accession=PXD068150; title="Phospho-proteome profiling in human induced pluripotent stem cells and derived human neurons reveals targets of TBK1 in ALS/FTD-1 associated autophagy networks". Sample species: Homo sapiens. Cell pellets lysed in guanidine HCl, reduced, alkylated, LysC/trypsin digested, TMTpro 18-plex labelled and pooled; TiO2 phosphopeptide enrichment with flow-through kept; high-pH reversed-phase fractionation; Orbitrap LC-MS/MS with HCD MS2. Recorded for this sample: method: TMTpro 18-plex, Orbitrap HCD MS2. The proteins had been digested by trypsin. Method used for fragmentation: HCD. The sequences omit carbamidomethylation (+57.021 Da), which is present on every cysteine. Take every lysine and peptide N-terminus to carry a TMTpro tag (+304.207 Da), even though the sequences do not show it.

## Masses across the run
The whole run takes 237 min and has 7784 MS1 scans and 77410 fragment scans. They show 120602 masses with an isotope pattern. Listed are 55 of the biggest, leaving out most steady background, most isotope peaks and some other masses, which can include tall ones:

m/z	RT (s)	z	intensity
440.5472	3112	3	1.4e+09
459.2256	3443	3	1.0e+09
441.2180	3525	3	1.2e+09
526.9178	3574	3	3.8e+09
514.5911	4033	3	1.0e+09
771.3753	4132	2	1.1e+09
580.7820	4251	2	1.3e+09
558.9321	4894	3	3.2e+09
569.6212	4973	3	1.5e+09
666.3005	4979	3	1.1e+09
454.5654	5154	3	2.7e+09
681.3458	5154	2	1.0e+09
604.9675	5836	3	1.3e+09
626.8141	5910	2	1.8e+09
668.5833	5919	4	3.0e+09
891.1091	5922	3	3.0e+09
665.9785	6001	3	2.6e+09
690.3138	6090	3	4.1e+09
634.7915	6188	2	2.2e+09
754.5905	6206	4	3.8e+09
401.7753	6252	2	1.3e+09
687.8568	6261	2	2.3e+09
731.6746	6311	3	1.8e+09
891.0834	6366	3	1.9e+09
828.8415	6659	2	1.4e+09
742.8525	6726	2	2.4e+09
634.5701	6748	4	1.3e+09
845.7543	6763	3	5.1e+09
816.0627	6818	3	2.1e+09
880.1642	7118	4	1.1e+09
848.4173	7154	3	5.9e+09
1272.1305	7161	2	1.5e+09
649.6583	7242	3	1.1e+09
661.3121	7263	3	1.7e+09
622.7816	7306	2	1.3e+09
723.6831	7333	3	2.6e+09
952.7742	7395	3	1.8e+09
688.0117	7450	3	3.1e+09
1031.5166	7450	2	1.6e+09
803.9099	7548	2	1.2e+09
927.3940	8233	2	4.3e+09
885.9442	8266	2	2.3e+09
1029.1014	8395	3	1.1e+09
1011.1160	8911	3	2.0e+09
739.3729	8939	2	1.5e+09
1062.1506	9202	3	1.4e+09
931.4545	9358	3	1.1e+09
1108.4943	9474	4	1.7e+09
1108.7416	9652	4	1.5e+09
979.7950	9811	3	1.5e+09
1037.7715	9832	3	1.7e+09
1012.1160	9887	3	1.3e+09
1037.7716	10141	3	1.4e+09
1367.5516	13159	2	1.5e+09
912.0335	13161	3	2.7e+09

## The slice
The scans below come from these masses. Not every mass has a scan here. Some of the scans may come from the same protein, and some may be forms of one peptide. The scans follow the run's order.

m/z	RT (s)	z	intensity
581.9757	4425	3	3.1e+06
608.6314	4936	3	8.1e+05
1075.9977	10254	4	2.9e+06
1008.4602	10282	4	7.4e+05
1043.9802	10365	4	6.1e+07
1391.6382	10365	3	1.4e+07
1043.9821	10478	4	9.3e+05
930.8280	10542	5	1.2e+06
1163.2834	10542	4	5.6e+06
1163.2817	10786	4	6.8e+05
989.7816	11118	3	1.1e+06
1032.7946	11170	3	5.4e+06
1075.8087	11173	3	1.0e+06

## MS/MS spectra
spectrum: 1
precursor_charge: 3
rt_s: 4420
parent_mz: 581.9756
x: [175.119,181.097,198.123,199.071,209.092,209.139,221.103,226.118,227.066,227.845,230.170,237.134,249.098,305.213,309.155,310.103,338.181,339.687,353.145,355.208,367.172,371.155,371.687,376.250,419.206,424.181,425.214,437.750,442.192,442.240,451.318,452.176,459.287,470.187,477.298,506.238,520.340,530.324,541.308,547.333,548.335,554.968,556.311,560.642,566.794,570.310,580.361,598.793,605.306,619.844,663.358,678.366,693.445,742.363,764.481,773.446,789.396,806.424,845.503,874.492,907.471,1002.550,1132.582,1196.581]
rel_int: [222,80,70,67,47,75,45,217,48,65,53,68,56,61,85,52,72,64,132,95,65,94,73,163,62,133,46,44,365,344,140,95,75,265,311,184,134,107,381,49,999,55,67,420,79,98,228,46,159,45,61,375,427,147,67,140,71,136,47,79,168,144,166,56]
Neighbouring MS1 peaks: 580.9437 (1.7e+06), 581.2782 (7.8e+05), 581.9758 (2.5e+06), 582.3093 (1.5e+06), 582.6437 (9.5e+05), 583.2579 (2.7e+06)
Leading candidate: ATAPQTQHVSPM[+15.9949]R [99%]
Source protein: Elongation factor 1-delta (EEF1D, P29692)
Ions assigned:
- y1, 175.119
- intact tag, 305.213
- y6-CH4SO(2+), 339.687
- y3-CH4SO, 355.208
- internal TQH, 367.172
- y6(2+), 371.687
- b1, 376.250
- y3, 419.206
- y4-CH4SO, 442.240
- b2-H2O, 459.287
- b2, 477.298
- y4, 506.238
- a3, 520.340
- b3-H2O, 530.324
- y5-CH4SO, 541.308
- b3, 548.335
- precursor-CH4SO(3+), 560.642
- y10-CH4SO(2+), 566.794
- b8(2+), 570.310
- y10(2+), 598.793
- y5, 605.306
- b9(2+), 619.844
- b10(2+), 663.358
- y6-CH4SO, 678.366
- y6, 742.363
- b5, 773.446
- y7-CH4SO, 806.424
- b6, 874.492
- y8-CH4SO, 907.471
- b7, 1002.550
- y10-CH4SO, 1132.582
- y10, 1196.581

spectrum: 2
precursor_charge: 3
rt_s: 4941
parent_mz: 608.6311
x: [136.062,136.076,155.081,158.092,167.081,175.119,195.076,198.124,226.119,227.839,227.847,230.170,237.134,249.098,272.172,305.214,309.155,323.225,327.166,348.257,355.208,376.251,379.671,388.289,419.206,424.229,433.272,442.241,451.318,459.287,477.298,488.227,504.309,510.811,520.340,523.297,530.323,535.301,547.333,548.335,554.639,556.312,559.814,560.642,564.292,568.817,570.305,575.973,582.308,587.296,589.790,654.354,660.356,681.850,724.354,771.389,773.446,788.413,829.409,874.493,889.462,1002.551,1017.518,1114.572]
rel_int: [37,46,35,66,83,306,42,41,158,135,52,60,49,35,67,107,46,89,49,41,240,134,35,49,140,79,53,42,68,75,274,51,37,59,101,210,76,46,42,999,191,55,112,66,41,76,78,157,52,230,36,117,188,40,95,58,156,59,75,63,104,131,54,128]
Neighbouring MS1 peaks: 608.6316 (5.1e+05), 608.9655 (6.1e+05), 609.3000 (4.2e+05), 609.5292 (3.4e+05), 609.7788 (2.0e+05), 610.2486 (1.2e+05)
Against scan 1, this peptide measures about 79.97 Da heavier. Recurring here: that scan's b2, b3, b5, b6, b7, b8(2+), y1 and y3.
Leading candidate: ATAPQTQHVS[+79.9663]PM[+15.9949]R [99%]
Source protein: Elongation factor 1-delta (EEF1D, P29692)
Ions assigned:
- y1-NH3, 158.092
- y1, 175.119
- internal PQ-CO, 198.124
- internal PQ, 226.119
- internal HV, 237.134
- intact tag, 305.214
- internal PQT-H2O, 309.155
- internal PQT, 327.166
- a1, 348.257
- y3-CH4SO, 355.208
- b1, 376.251
- y3, 419.206
- b2-H2O, 459.287
- b2, 477.298
- y4-H3PO4, 488.227
- a3, 520.340
- b3-H2O, 530.323
- b3, 548.335
- b8(2+), 570.305
- precursor-H3PO4(3+), 575.973
- y5-H3PO4, 587.296
- y10-H3PO4(2+), 589.790
- b10-H3PO4(2+), 654.354
- y6-H3PO4, 724.354
- b5, 773.446
- b6, 874.493
- b7, 1002.551

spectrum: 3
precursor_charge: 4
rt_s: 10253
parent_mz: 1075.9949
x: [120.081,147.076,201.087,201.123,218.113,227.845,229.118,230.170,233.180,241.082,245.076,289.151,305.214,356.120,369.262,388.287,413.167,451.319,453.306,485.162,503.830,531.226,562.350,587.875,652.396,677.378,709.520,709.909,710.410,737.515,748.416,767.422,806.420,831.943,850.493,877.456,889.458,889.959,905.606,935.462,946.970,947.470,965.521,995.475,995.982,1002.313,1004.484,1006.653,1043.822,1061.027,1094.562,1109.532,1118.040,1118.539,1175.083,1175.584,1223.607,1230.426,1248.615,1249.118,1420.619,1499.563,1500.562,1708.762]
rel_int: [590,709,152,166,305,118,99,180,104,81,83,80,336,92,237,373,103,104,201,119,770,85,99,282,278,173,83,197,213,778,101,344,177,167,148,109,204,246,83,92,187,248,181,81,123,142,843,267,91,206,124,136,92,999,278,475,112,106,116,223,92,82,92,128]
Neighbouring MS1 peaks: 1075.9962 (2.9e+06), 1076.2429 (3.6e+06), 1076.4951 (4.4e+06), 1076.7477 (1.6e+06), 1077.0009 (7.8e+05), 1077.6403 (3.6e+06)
Leading candidate: KPATPAEDDEDDDIDLFGS[+79.9663]DNEEEDKEAAQ [99%]
Source protein: Elongation factor 1-delta (EEF1D, P29692)
Ions assigned:
- imm F, 120.081
- y1, 147.076
- y2-NH3, 201.087
- internal DI-CO, 201.123
- y2, 218.113
- internal DI, 229.118
- internal ED, 245.076
- y3, 289.151
- intact tag, 305.214
- b1(2+), 369.262
- internal PAED, 413.167
- b3(2+), 453.306
- b4(2+), 503.830
- internal KE, 562.350
- b6(2+), 587.875
- b7(2+), 652.396
- internal EDK, 677.378
- a1, 709.520
- b8(2+), 709.909
- b8(2+) iso1, 710.410
- b1, 737.515
- internal DKEA, 748.416
- b9(2+), 767.422
- internal EEDK, 806.420
- b10(2+), 831.943
- y5, 850.493
- b11(2+), 889.458
- b11(2+) iso1, 889.959
- b3, 905.606
- b12(2+), 946.970
- b12(2+) iso1, 947.470
- y6, 965.521
- b13-H2O(2+), 995.475
- b13-H2O(2+) iso1, 995.982
- b13(2+), 1004.484
- b4, 1006.653
- b14(2+), 1061.027
- y7, 1094.562
- b15-H2O(2+), 1109.532
- b15(2+), 1118.539
- b16(2+), 1175.083
- b16(2+) iso1, 1175.584
- y8, 1223.607
- b17(2+), 1248.615
- b17(2+) iso1, 1249.118

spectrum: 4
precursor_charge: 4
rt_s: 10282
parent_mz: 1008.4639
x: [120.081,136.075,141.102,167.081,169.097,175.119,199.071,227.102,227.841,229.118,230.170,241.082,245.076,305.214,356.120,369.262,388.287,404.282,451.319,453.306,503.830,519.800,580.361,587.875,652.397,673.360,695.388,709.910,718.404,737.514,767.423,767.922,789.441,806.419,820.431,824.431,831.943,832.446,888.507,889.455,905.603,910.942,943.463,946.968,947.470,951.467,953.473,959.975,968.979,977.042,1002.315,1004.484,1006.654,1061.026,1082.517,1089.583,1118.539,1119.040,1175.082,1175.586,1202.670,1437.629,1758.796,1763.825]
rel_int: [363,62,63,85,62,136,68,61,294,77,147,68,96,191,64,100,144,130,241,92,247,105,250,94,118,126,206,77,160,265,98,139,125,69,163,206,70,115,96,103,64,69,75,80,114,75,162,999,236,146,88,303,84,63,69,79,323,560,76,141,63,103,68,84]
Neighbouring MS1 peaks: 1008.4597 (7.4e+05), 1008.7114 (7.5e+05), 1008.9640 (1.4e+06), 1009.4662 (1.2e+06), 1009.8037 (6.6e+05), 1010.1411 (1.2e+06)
Relative to scan 3, the neutral mass is about 270.12 Da lighter. Shared peaks include scan 3's b9(2+), b10(2+), b11(2+), b12(2+), b13(2+), b14(2+), b15(2+) and b16(2+). Shifted by that mass: that scan's y5 to 580.361 (y2 here), y6 to 695.388 (y3 here), y7 to 824.431 (y4 here), y8 to 953.473 (y5 here).
Leading candidate: KPATPAEDDEDDDIDLFGS[+79.9663]DNEEEDKE [99%]
Source protein: Elongation factor 1-delta (EEF1D, P29692)
Ions assigned:
- imm F, 120.081
- intact tag, 305.214
- b1(2+), 369.262
- b3(2+), 453.306
- b4(2+), 503.830
- y2, 580.361
- b6(2+), 587.875
- b7(2+), 652.397
- y3, 695.388
- b8(2+), 709.910
- b1, 737.514
- b9(2+), 767.423
- b9(2+) iso1, 767.922
- y4-H2O, 806.419
- y4, 824.431
- b10(2+), 831.943
- b10(2+) iso1, 832.446
- b11(2+), 889.455
- b3, 905.603
- b12(2+), 946.968
- b12(2+) iso1, 947.470
- y5, 953.473
- b13(2+), 1004.484
- b4, 1006.654
- b14(2+), 1061.026
- y6, 1082.517
- b15(2+), 1118.539
- b15(2+) iso1, 1119.040
- b16(2+), 1175.082
- b16(2+) iso1, 1175.586
- y10-H3PO4, 1437.629

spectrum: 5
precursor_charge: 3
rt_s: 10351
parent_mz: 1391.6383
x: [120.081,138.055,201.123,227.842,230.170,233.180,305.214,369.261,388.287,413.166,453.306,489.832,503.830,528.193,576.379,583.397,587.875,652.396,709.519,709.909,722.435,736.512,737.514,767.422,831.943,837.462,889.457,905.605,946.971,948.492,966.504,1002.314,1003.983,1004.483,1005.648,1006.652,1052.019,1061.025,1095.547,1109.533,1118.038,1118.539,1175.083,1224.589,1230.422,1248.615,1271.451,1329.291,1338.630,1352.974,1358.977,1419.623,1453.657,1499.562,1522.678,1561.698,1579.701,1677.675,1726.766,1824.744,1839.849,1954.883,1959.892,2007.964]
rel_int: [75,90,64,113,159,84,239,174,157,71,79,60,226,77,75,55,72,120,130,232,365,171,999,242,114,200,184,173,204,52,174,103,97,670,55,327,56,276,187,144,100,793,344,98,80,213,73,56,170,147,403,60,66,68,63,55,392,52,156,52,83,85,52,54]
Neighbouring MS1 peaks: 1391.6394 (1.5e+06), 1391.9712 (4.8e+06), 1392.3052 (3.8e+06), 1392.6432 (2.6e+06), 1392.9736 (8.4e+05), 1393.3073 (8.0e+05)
Against scan 3, the neutral mass is about 128.06 Da lighter. Recurring here: scan 3's b10(2+), b11(2+), b12(2+), b13(2+), b14(2+), b15(2+), b16(2+) and b17(2+). Shifted by that mass: that scan's y5 to 722.435 (y4 here), y6 to 837.462 (y5 here), y7 to 966.504 (y6 here), y8 to 1095.547 (y7 here).
Leading candidate: KPATPAEDDEDDDIDLFGS[+79.9663]DNEEEDKEAA [99%]
Source protein: Elongation factor 1-delta (EEF1D, P29692)
Ions assigned:
- imm F, 120.081
- intact tag, 305.214
- b1(2+), 369.261
- internal PAED, 413.166
- b3(2+), 453.306
- b4(2+), 503.830
- internal PAEDD, 528.193
- b6(2+), 587.875
- b7(2+), 652.396
- a1, 709.519
- b8(2+), 709.909
- y4, 722.435
- b1, 737.514
- b9(2+), 767.422
- b10(2+), 831.943
- y5, 837.462
- b11(2+), 889.457
- b3, 905.605
- b12(2+), 946.971
- y6-H2O, 948.492
- y6, 966.504
- b13(2+), 1004.483
- b4, 1006.652
- b14-H2O(2+), 1052.019
- b14(2+), 1061.025
- y7, 1095.547
- b15-H2O(2+), 1109.533
- b15(2+), 1118.539
- b16(2+), 1175.083
- y8, 1224.589
- b17(2+), 1248.615
- y9, 1338.630
- precursor-H3PO4(3+), 1358.977
- y10, 1453.657
- y11-H3PO4, 1522.678
- y12-H3PO4, 1579.701
- y12, 1677.675
- y13-H3PO4, 1726.766
- y13, 1824.744
- y14-H3PO4, 1839.849
- y15-H3PO4, 1954.883
- b13, 2007.964

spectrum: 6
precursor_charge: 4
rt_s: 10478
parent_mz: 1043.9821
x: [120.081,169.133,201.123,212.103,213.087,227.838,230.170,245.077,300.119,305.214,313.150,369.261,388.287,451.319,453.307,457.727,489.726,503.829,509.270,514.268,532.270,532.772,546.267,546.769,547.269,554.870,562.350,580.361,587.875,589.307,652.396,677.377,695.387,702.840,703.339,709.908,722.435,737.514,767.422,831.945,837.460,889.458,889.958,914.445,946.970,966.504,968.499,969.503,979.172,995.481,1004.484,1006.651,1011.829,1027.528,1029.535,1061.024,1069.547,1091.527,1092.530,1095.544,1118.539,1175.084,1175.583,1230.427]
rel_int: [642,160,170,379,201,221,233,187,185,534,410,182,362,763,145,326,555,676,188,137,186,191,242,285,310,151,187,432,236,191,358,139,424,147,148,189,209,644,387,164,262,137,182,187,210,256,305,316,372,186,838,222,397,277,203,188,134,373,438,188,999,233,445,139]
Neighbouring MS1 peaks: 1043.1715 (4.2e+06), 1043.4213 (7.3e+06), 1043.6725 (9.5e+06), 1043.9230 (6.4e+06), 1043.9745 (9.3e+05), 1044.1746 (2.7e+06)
Same neutral mass as scan 5, in a different charge state, but 2 min later. Recurring here: scan 5's b13(2+), b14(2+), b15(2+), b16(2+), y4, y5, y6 and y7.
Leading candidate: KPATPAEDDEDDDIDLFGS[+79.9663]DNEEEDKEAA [99%]
Source protein: Elongation factor 1-delta (EEF1D, P29692)
Ions assigned:
- imm F, 120.081
- intact tag, 305.214
- b1(2+), 369.261
- b3(2+), 453.307
- b4(2+), 503.829
- b6(2+), 587.875
- b7(2+), 652.396
- internal EDK, 677.377
- b8(2+), 709.908
- y4, 722.435
- b1, 737.514
- b9(2+), 767.422
- b10(2+), 831.945
- y5, 837.460
- b11(2+), 889.458
- b11(2+) iso1, 889.958
- b12(2+), 946.970
- y6, 966.504
- b13-H2O(2+), 995.481
- b13(2+), 1004.484
- b4, 1006.651
- b14(2+), 1061.024
- y7, 1095.544
- b15(2+), 1118.539
- b16(2+), 1175.084
- b16(2+) iso1, 1175.583

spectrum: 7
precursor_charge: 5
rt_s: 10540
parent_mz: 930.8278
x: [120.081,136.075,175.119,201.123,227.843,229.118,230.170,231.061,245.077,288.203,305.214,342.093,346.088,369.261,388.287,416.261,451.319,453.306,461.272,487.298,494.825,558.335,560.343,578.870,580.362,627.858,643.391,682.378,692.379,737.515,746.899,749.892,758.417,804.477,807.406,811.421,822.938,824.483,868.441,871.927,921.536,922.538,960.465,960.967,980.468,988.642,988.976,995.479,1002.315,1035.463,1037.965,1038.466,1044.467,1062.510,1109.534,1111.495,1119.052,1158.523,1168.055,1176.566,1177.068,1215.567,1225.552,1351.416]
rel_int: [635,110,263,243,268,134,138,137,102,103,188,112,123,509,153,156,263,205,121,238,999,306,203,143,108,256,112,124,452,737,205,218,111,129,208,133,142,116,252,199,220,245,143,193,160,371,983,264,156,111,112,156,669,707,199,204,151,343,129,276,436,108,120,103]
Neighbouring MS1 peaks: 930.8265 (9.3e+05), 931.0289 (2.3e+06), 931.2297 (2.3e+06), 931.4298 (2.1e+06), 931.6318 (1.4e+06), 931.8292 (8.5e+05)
Relative to scan 3, the neutral mass is about 349.15 Da heavier. Shared peaks include that scan's b1, b1(2+) and b3(2+).
Leading candidate: KPAT[+79.9663]PAEDDEDDDIDLFGS[+79.9663]DNEEEDKEAAQLR [99%]
Source protein: Elongation factor 1-delta (EEF1D, P29692)
Ions assigned:
- imm F, 120.081
- y1, 175.119
- internal DI-CO, 201.123
- internal DI, 229.118
- internal DD, 231.061
- internal ED, 245.077
- y2, 288.203
- intact tag, 305.214
- internal DDD, 346.088
- b1(2+), 369.261
- y3, 416.261
- b3(2+), 453.306
- y4, 487.298
- b4-H3PO4(2+), 494.825
- y5, 558.335
- y7(2+), 560.343
- b6-H3PO4(2+), 578.870
- b6(2+), 627.858
- b7-H3PO4(2+), 643.391
- y9(2+), 682.378
- b7(2+), 692.379
- b1, 737.515
- y10(2+), 746.899
- b8(2+), 749.892
- b9-H3PO4(2+), 758.417
- b9(2+), 807.406
- y11(2+), 811.421
- b10-H3PO4(2+), 822.938
- y12(2+), 868.441
- b10(2+), 871.927
- y14-H3PO4(2+), 960.465
- y14-H3PO4(2+) iso1, 960.967
- b4-H3PO4, 988.642
- y15-H3PO4(2+), 988.976
- b13-H3PO4(2+), 995.479
- b13-H2O(2+), 1035.463
- y15(2+), 1037.965
- y15(2+) iso1, 1038.466
- b13(2+), 1044.467
- y16-H3PO4(2+), 1062.510
- b15-H3PO4(2+), 1109.534
- y16(2+), 1111.495
- y17-H3PO4(2+), 1119.052
- b15(2+), 1158.523
- y18-H3PO4(2+), 1176.566
- y18-H3PO4(2+) iso1, 1177.068
- y18(2+), 1225.552

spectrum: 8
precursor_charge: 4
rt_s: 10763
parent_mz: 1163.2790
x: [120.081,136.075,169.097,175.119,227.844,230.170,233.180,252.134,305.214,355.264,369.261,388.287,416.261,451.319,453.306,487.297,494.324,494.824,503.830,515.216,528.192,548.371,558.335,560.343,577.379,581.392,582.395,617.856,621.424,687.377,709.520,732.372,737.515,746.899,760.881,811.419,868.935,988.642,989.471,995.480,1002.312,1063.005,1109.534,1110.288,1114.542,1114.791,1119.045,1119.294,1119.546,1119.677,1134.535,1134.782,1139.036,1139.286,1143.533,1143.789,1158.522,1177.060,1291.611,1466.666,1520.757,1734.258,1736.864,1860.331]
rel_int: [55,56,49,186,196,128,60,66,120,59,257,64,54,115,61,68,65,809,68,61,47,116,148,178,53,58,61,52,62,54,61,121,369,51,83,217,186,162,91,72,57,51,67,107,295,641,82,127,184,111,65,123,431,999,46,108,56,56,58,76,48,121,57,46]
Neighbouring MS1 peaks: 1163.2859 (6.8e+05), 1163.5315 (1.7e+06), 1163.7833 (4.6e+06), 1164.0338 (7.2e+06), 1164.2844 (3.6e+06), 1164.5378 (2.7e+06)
The same neutral mass as scan 7, at another charge, but 4 min later. Recurring here: scan 7's b15(2+), y1, y3, y4, y5, y7(2+), y10(2+) and y11(2+).
Leading candidate: KPAT[+79.9663]PAEDDEDDDIDLFGS[+79.9663]DNEEEDKEAAQLR [85%] or anything else [15%]
Source protein: Elongation factor 1-delta (EEF1D, P29692)
Ions assigned:
- imm F, 120.081
- y1, 175.119
- intact tag, 305.214
- b1(2+), 369.261
- y3, 416.261
- b3(2+), 453.306
- y4, 487.297
- b4-H3PO4(2+), 494.824
- internal PAEDD, 528.192
- y5, 558.335
- y7(2+), 560.343
- y8(2+), 617.856
- y6, 687.377
- a1, 709.520
- b1, 737.515
- y10(2+), 746.899
- y11(2+), 811.419
- b4-H3PO4, 988.642
- b13-H3PO4(2+), 995.480
- b15-H3PO4(2+), 1109.534
- y17-H3PO4(2+), 1119.045
- y17-H3PO4(2+) iso1, 1119.546
- y7, 1119.677
- b15(2+), 1158.522

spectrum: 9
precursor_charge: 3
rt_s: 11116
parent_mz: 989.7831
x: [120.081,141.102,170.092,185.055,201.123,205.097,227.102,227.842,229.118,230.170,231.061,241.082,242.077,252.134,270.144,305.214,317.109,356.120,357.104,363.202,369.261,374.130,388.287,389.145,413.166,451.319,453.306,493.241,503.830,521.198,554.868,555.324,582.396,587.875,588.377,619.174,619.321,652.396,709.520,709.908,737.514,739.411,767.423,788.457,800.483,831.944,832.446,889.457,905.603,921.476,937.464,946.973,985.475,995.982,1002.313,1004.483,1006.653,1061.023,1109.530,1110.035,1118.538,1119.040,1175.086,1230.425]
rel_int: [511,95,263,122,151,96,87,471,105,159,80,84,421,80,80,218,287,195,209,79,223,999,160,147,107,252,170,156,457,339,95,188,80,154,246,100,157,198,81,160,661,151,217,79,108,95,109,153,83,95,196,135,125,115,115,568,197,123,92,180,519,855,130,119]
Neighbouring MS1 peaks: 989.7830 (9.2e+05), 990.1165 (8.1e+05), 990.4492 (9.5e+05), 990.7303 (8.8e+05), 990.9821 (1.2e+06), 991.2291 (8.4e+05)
Compared with scan 4, the neutral mass is about 1063.50 Da lighter. Shared peaks include scan 4's b9(2+), b10(2+), b11(2+), b12(2+), b13(2+), b14(2+), b15(2+) and b16(2+).
Leading candidate: KPATPAEDDEDDDIDLFGS[+79.9663]DN [99%]
Source protein: Elongation factor 1-delta (EEF1D, P29692)
Ions assigned:
- imm F, 120.081
- internal DI-CO, 201.123
- internal FG, 205.097
- internal DI, 229.118
- y2-NH3, 231.061
- internal PAT-H2O, 252.134
- internal PAT, 270.144
- intact tag, 305.214
- y3-H3PO4, 317.109
- b1(2+), 369.261
- y4-H3PO4, 374.130
- internal PAED, 413.166
- b3(2+), 453.306
- b4(2+), 503.830
- y5-H3PO4, 521.198
- b6(2+), 587.875
- y5, 619.174
- b7(2+), 652.396
- a1, 709.520
- b8(2+), 709.908
- b1, 737.514
- b9(2+), 767.423
- b10(2+), 831.944
- b10(2+) iso1, 832.446
- b11(2+), 889.457
- b3, 905.603
- b12(2+), 946.973
- b13(2+), 1004.483
- b4, 1006.653
- b14(2+), 1061.023
- b15-H2O(2+), 1109.530
- b15-NH3(2+), 1110.035
- b15(2+), 1118.538
- b15(2+) iso1, 1119.040
- b16(2+), 1175.086

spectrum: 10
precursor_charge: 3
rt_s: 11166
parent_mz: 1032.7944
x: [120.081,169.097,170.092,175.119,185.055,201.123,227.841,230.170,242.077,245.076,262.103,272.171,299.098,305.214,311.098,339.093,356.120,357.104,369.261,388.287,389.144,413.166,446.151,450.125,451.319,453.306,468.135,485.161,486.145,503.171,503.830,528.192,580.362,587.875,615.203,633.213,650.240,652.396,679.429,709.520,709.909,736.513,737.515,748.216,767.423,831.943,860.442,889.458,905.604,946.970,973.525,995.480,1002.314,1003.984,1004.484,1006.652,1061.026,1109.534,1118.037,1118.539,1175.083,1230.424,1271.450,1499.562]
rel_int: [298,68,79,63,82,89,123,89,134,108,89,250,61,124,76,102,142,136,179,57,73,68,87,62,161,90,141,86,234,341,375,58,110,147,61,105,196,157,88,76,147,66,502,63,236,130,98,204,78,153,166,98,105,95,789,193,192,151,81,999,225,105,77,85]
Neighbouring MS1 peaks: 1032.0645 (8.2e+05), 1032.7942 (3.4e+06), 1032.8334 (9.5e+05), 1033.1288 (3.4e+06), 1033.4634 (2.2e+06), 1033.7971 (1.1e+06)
Relative to scan 9, this peptide measures about 129.03 Da heavier. Shared peaks include scan 9's b9(2+), b10(2+), b11(2+), b12(2+), b13(2+), b14(2+), b15(2+) and b16(2+). Moved by the same mass: that scan's y5 to 748.216 (y6 here).
Leading candidate: KPATPAEDDEDDDIDLFGS[+79.9663]DNE [99%]
Source protein: Elongation factor 1-delta (EEF1D, P29692)
Ions assigned:
- imm F, 120.081
- internal PA, 169.097
- y2-NH3, 245.076
- y2, 262.103
- intact tag, 305.214
- b1(2+), 369.261
- internal PAED, 413.166
- y4-H3PO4, 446.151
- b3(2+), 453.306
- y5-H3PO4, 503.171
- b4(2+), 503.830
- internal PAEDD, 528.192
- b6(2+), 587.875
- y6-H3PO4, 650.240
- b7(2+), 652.396
- a1, 709.520
- b8(2+), 709.909
- b1, 737.515
- y6, 748.216
- b9(2+), 767.423
- b10(2+), 831.943
- b11(2+), 889.458
- b3, 905.604
- b12(2+), 946.970
- b13-H2O(2+), 995.480
- b13(2+), 1004.484
- b4, 1006.652
- b14(2+), 1061.026
- b15-H2O(2+), 1109.534
- b15(2+), 1118.539
- b16(2+), 1175.083

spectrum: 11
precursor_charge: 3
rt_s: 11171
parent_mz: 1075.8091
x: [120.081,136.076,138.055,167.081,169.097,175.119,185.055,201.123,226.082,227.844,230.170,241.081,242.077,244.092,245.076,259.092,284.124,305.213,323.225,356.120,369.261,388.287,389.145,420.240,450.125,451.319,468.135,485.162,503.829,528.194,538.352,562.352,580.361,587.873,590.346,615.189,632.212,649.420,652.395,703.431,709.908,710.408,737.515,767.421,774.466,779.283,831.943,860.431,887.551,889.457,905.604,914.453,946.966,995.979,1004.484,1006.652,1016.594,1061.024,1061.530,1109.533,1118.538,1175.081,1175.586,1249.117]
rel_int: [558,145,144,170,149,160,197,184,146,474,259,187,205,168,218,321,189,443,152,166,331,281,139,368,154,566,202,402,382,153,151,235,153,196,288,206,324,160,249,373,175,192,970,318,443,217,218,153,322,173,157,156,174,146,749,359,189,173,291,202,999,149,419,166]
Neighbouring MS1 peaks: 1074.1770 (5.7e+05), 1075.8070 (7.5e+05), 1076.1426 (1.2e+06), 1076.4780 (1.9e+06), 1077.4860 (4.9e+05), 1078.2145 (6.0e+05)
Compared with scan 10, the neutral mass is about 129.04 Da heavier. The peaks in common include that scan's b9(2+), b10(2+), b11(2+), b12(2+), b13(2+), b14(2+), b15(2+) and b16(2+).
Leading candidate: KPATPAEDDEDDDIDLFGS[+79.9663]DNEE [99%]
Source protein: Elongation factor 1-delta (EEF1D, P29692)
Ions assigned:
- imm F, 120.081
- internal PA, 169.097
- internal NE-H2O, 226.082
- internal NE, 244.092
- internal ED, 245.076
- y2-H2O, 259.092
- intact tag, 305.213
- b1(2+), 369.261
- b4(2+), 503.829
- internal PAEDD, 528.194
- b6(2+), 587.873
- y6-H3PO4, 632.212
- b7(2+), 652.395
- b8(2+), 709.908
- b8(2+) iso1, 710.408
- b1, 737.515
- b9(2+), 767.421
- y7-H3PO4, 779.283
- b10(2+), 831.943
- b11(2+), 889.457
- b3, 905.604
- b12(2+), 946.966
- b13-NH3(2+), 995.979
- b13(2+), 1004.484
- b4, 1006.652
- b14(2+), 1061.024
- b14(2+) iso1, 1061.530
- b15-H2O(2+), 1109.533
- b15(2+), 1118.538
- b16(2+), 1175.081

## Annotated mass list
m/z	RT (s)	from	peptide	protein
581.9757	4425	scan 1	ATAPQTQHVSPM[+15.9949]R	EEF1D
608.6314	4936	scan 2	ATAPQTQHVS[+79.9663]PM[+15.9949]R	EEF1D
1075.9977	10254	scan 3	KPATPAEDDEDDDIDLFGS[+79.9663]DNEEEDKEAAQ	EEF1D
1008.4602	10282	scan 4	KPATPAEDDEDDDIDLFGS[+79.9663]DNEEEDKE	EEF1D
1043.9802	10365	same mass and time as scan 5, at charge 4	KPATPAEDDEDDDIDLFGS[+79.9663]DNEEEDKEAA	EEF1D
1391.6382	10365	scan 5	KPATPAEDDEDDDIDLFGS[+79.9663]DNEEEDKEAA	EEF1D
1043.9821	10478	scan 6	KPATPAEDDEDDDIDLFGS[+79.9663]DNEEEDKEAA	EEF1D
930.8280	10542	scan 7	KPAT[+79.9663]PAEDDEDDDIDLFGS[+79.9663]DNEEEDKEAAQLR	EEF1D
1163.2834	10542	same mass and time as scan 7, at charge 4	KPAT[+79.9663]PAEDDEDDDIDLFGS[+79.9663]DNEEEDKEAAQLR	EEF1D
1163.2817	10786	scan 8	KPAT[+79.9663]PAEDDEDDDIDLFGS[+79.9663]DNEEEDKEAAQLR	EEF1D
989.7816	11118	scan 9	KPATPAEDDEDDDIDLFGS[+79.9663]DN	EEF1D
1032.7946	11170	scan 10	KPATPAEDDEDDDIDLFGS[+79.9663]DNE	EEF1D
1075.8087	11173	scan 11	KPATPAEDDEDDDIDLFGS[+79.9663]DNEE	EEF1D

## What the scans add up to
- Scans 1, 2, 3, 4, 5, 6, 7, 8, 9, 10 and 11: 8 peptides of Elongation factor 1-delta (EEF1D, P29692). These scans cover residues 124-136 and 144-175 of its 281 residues.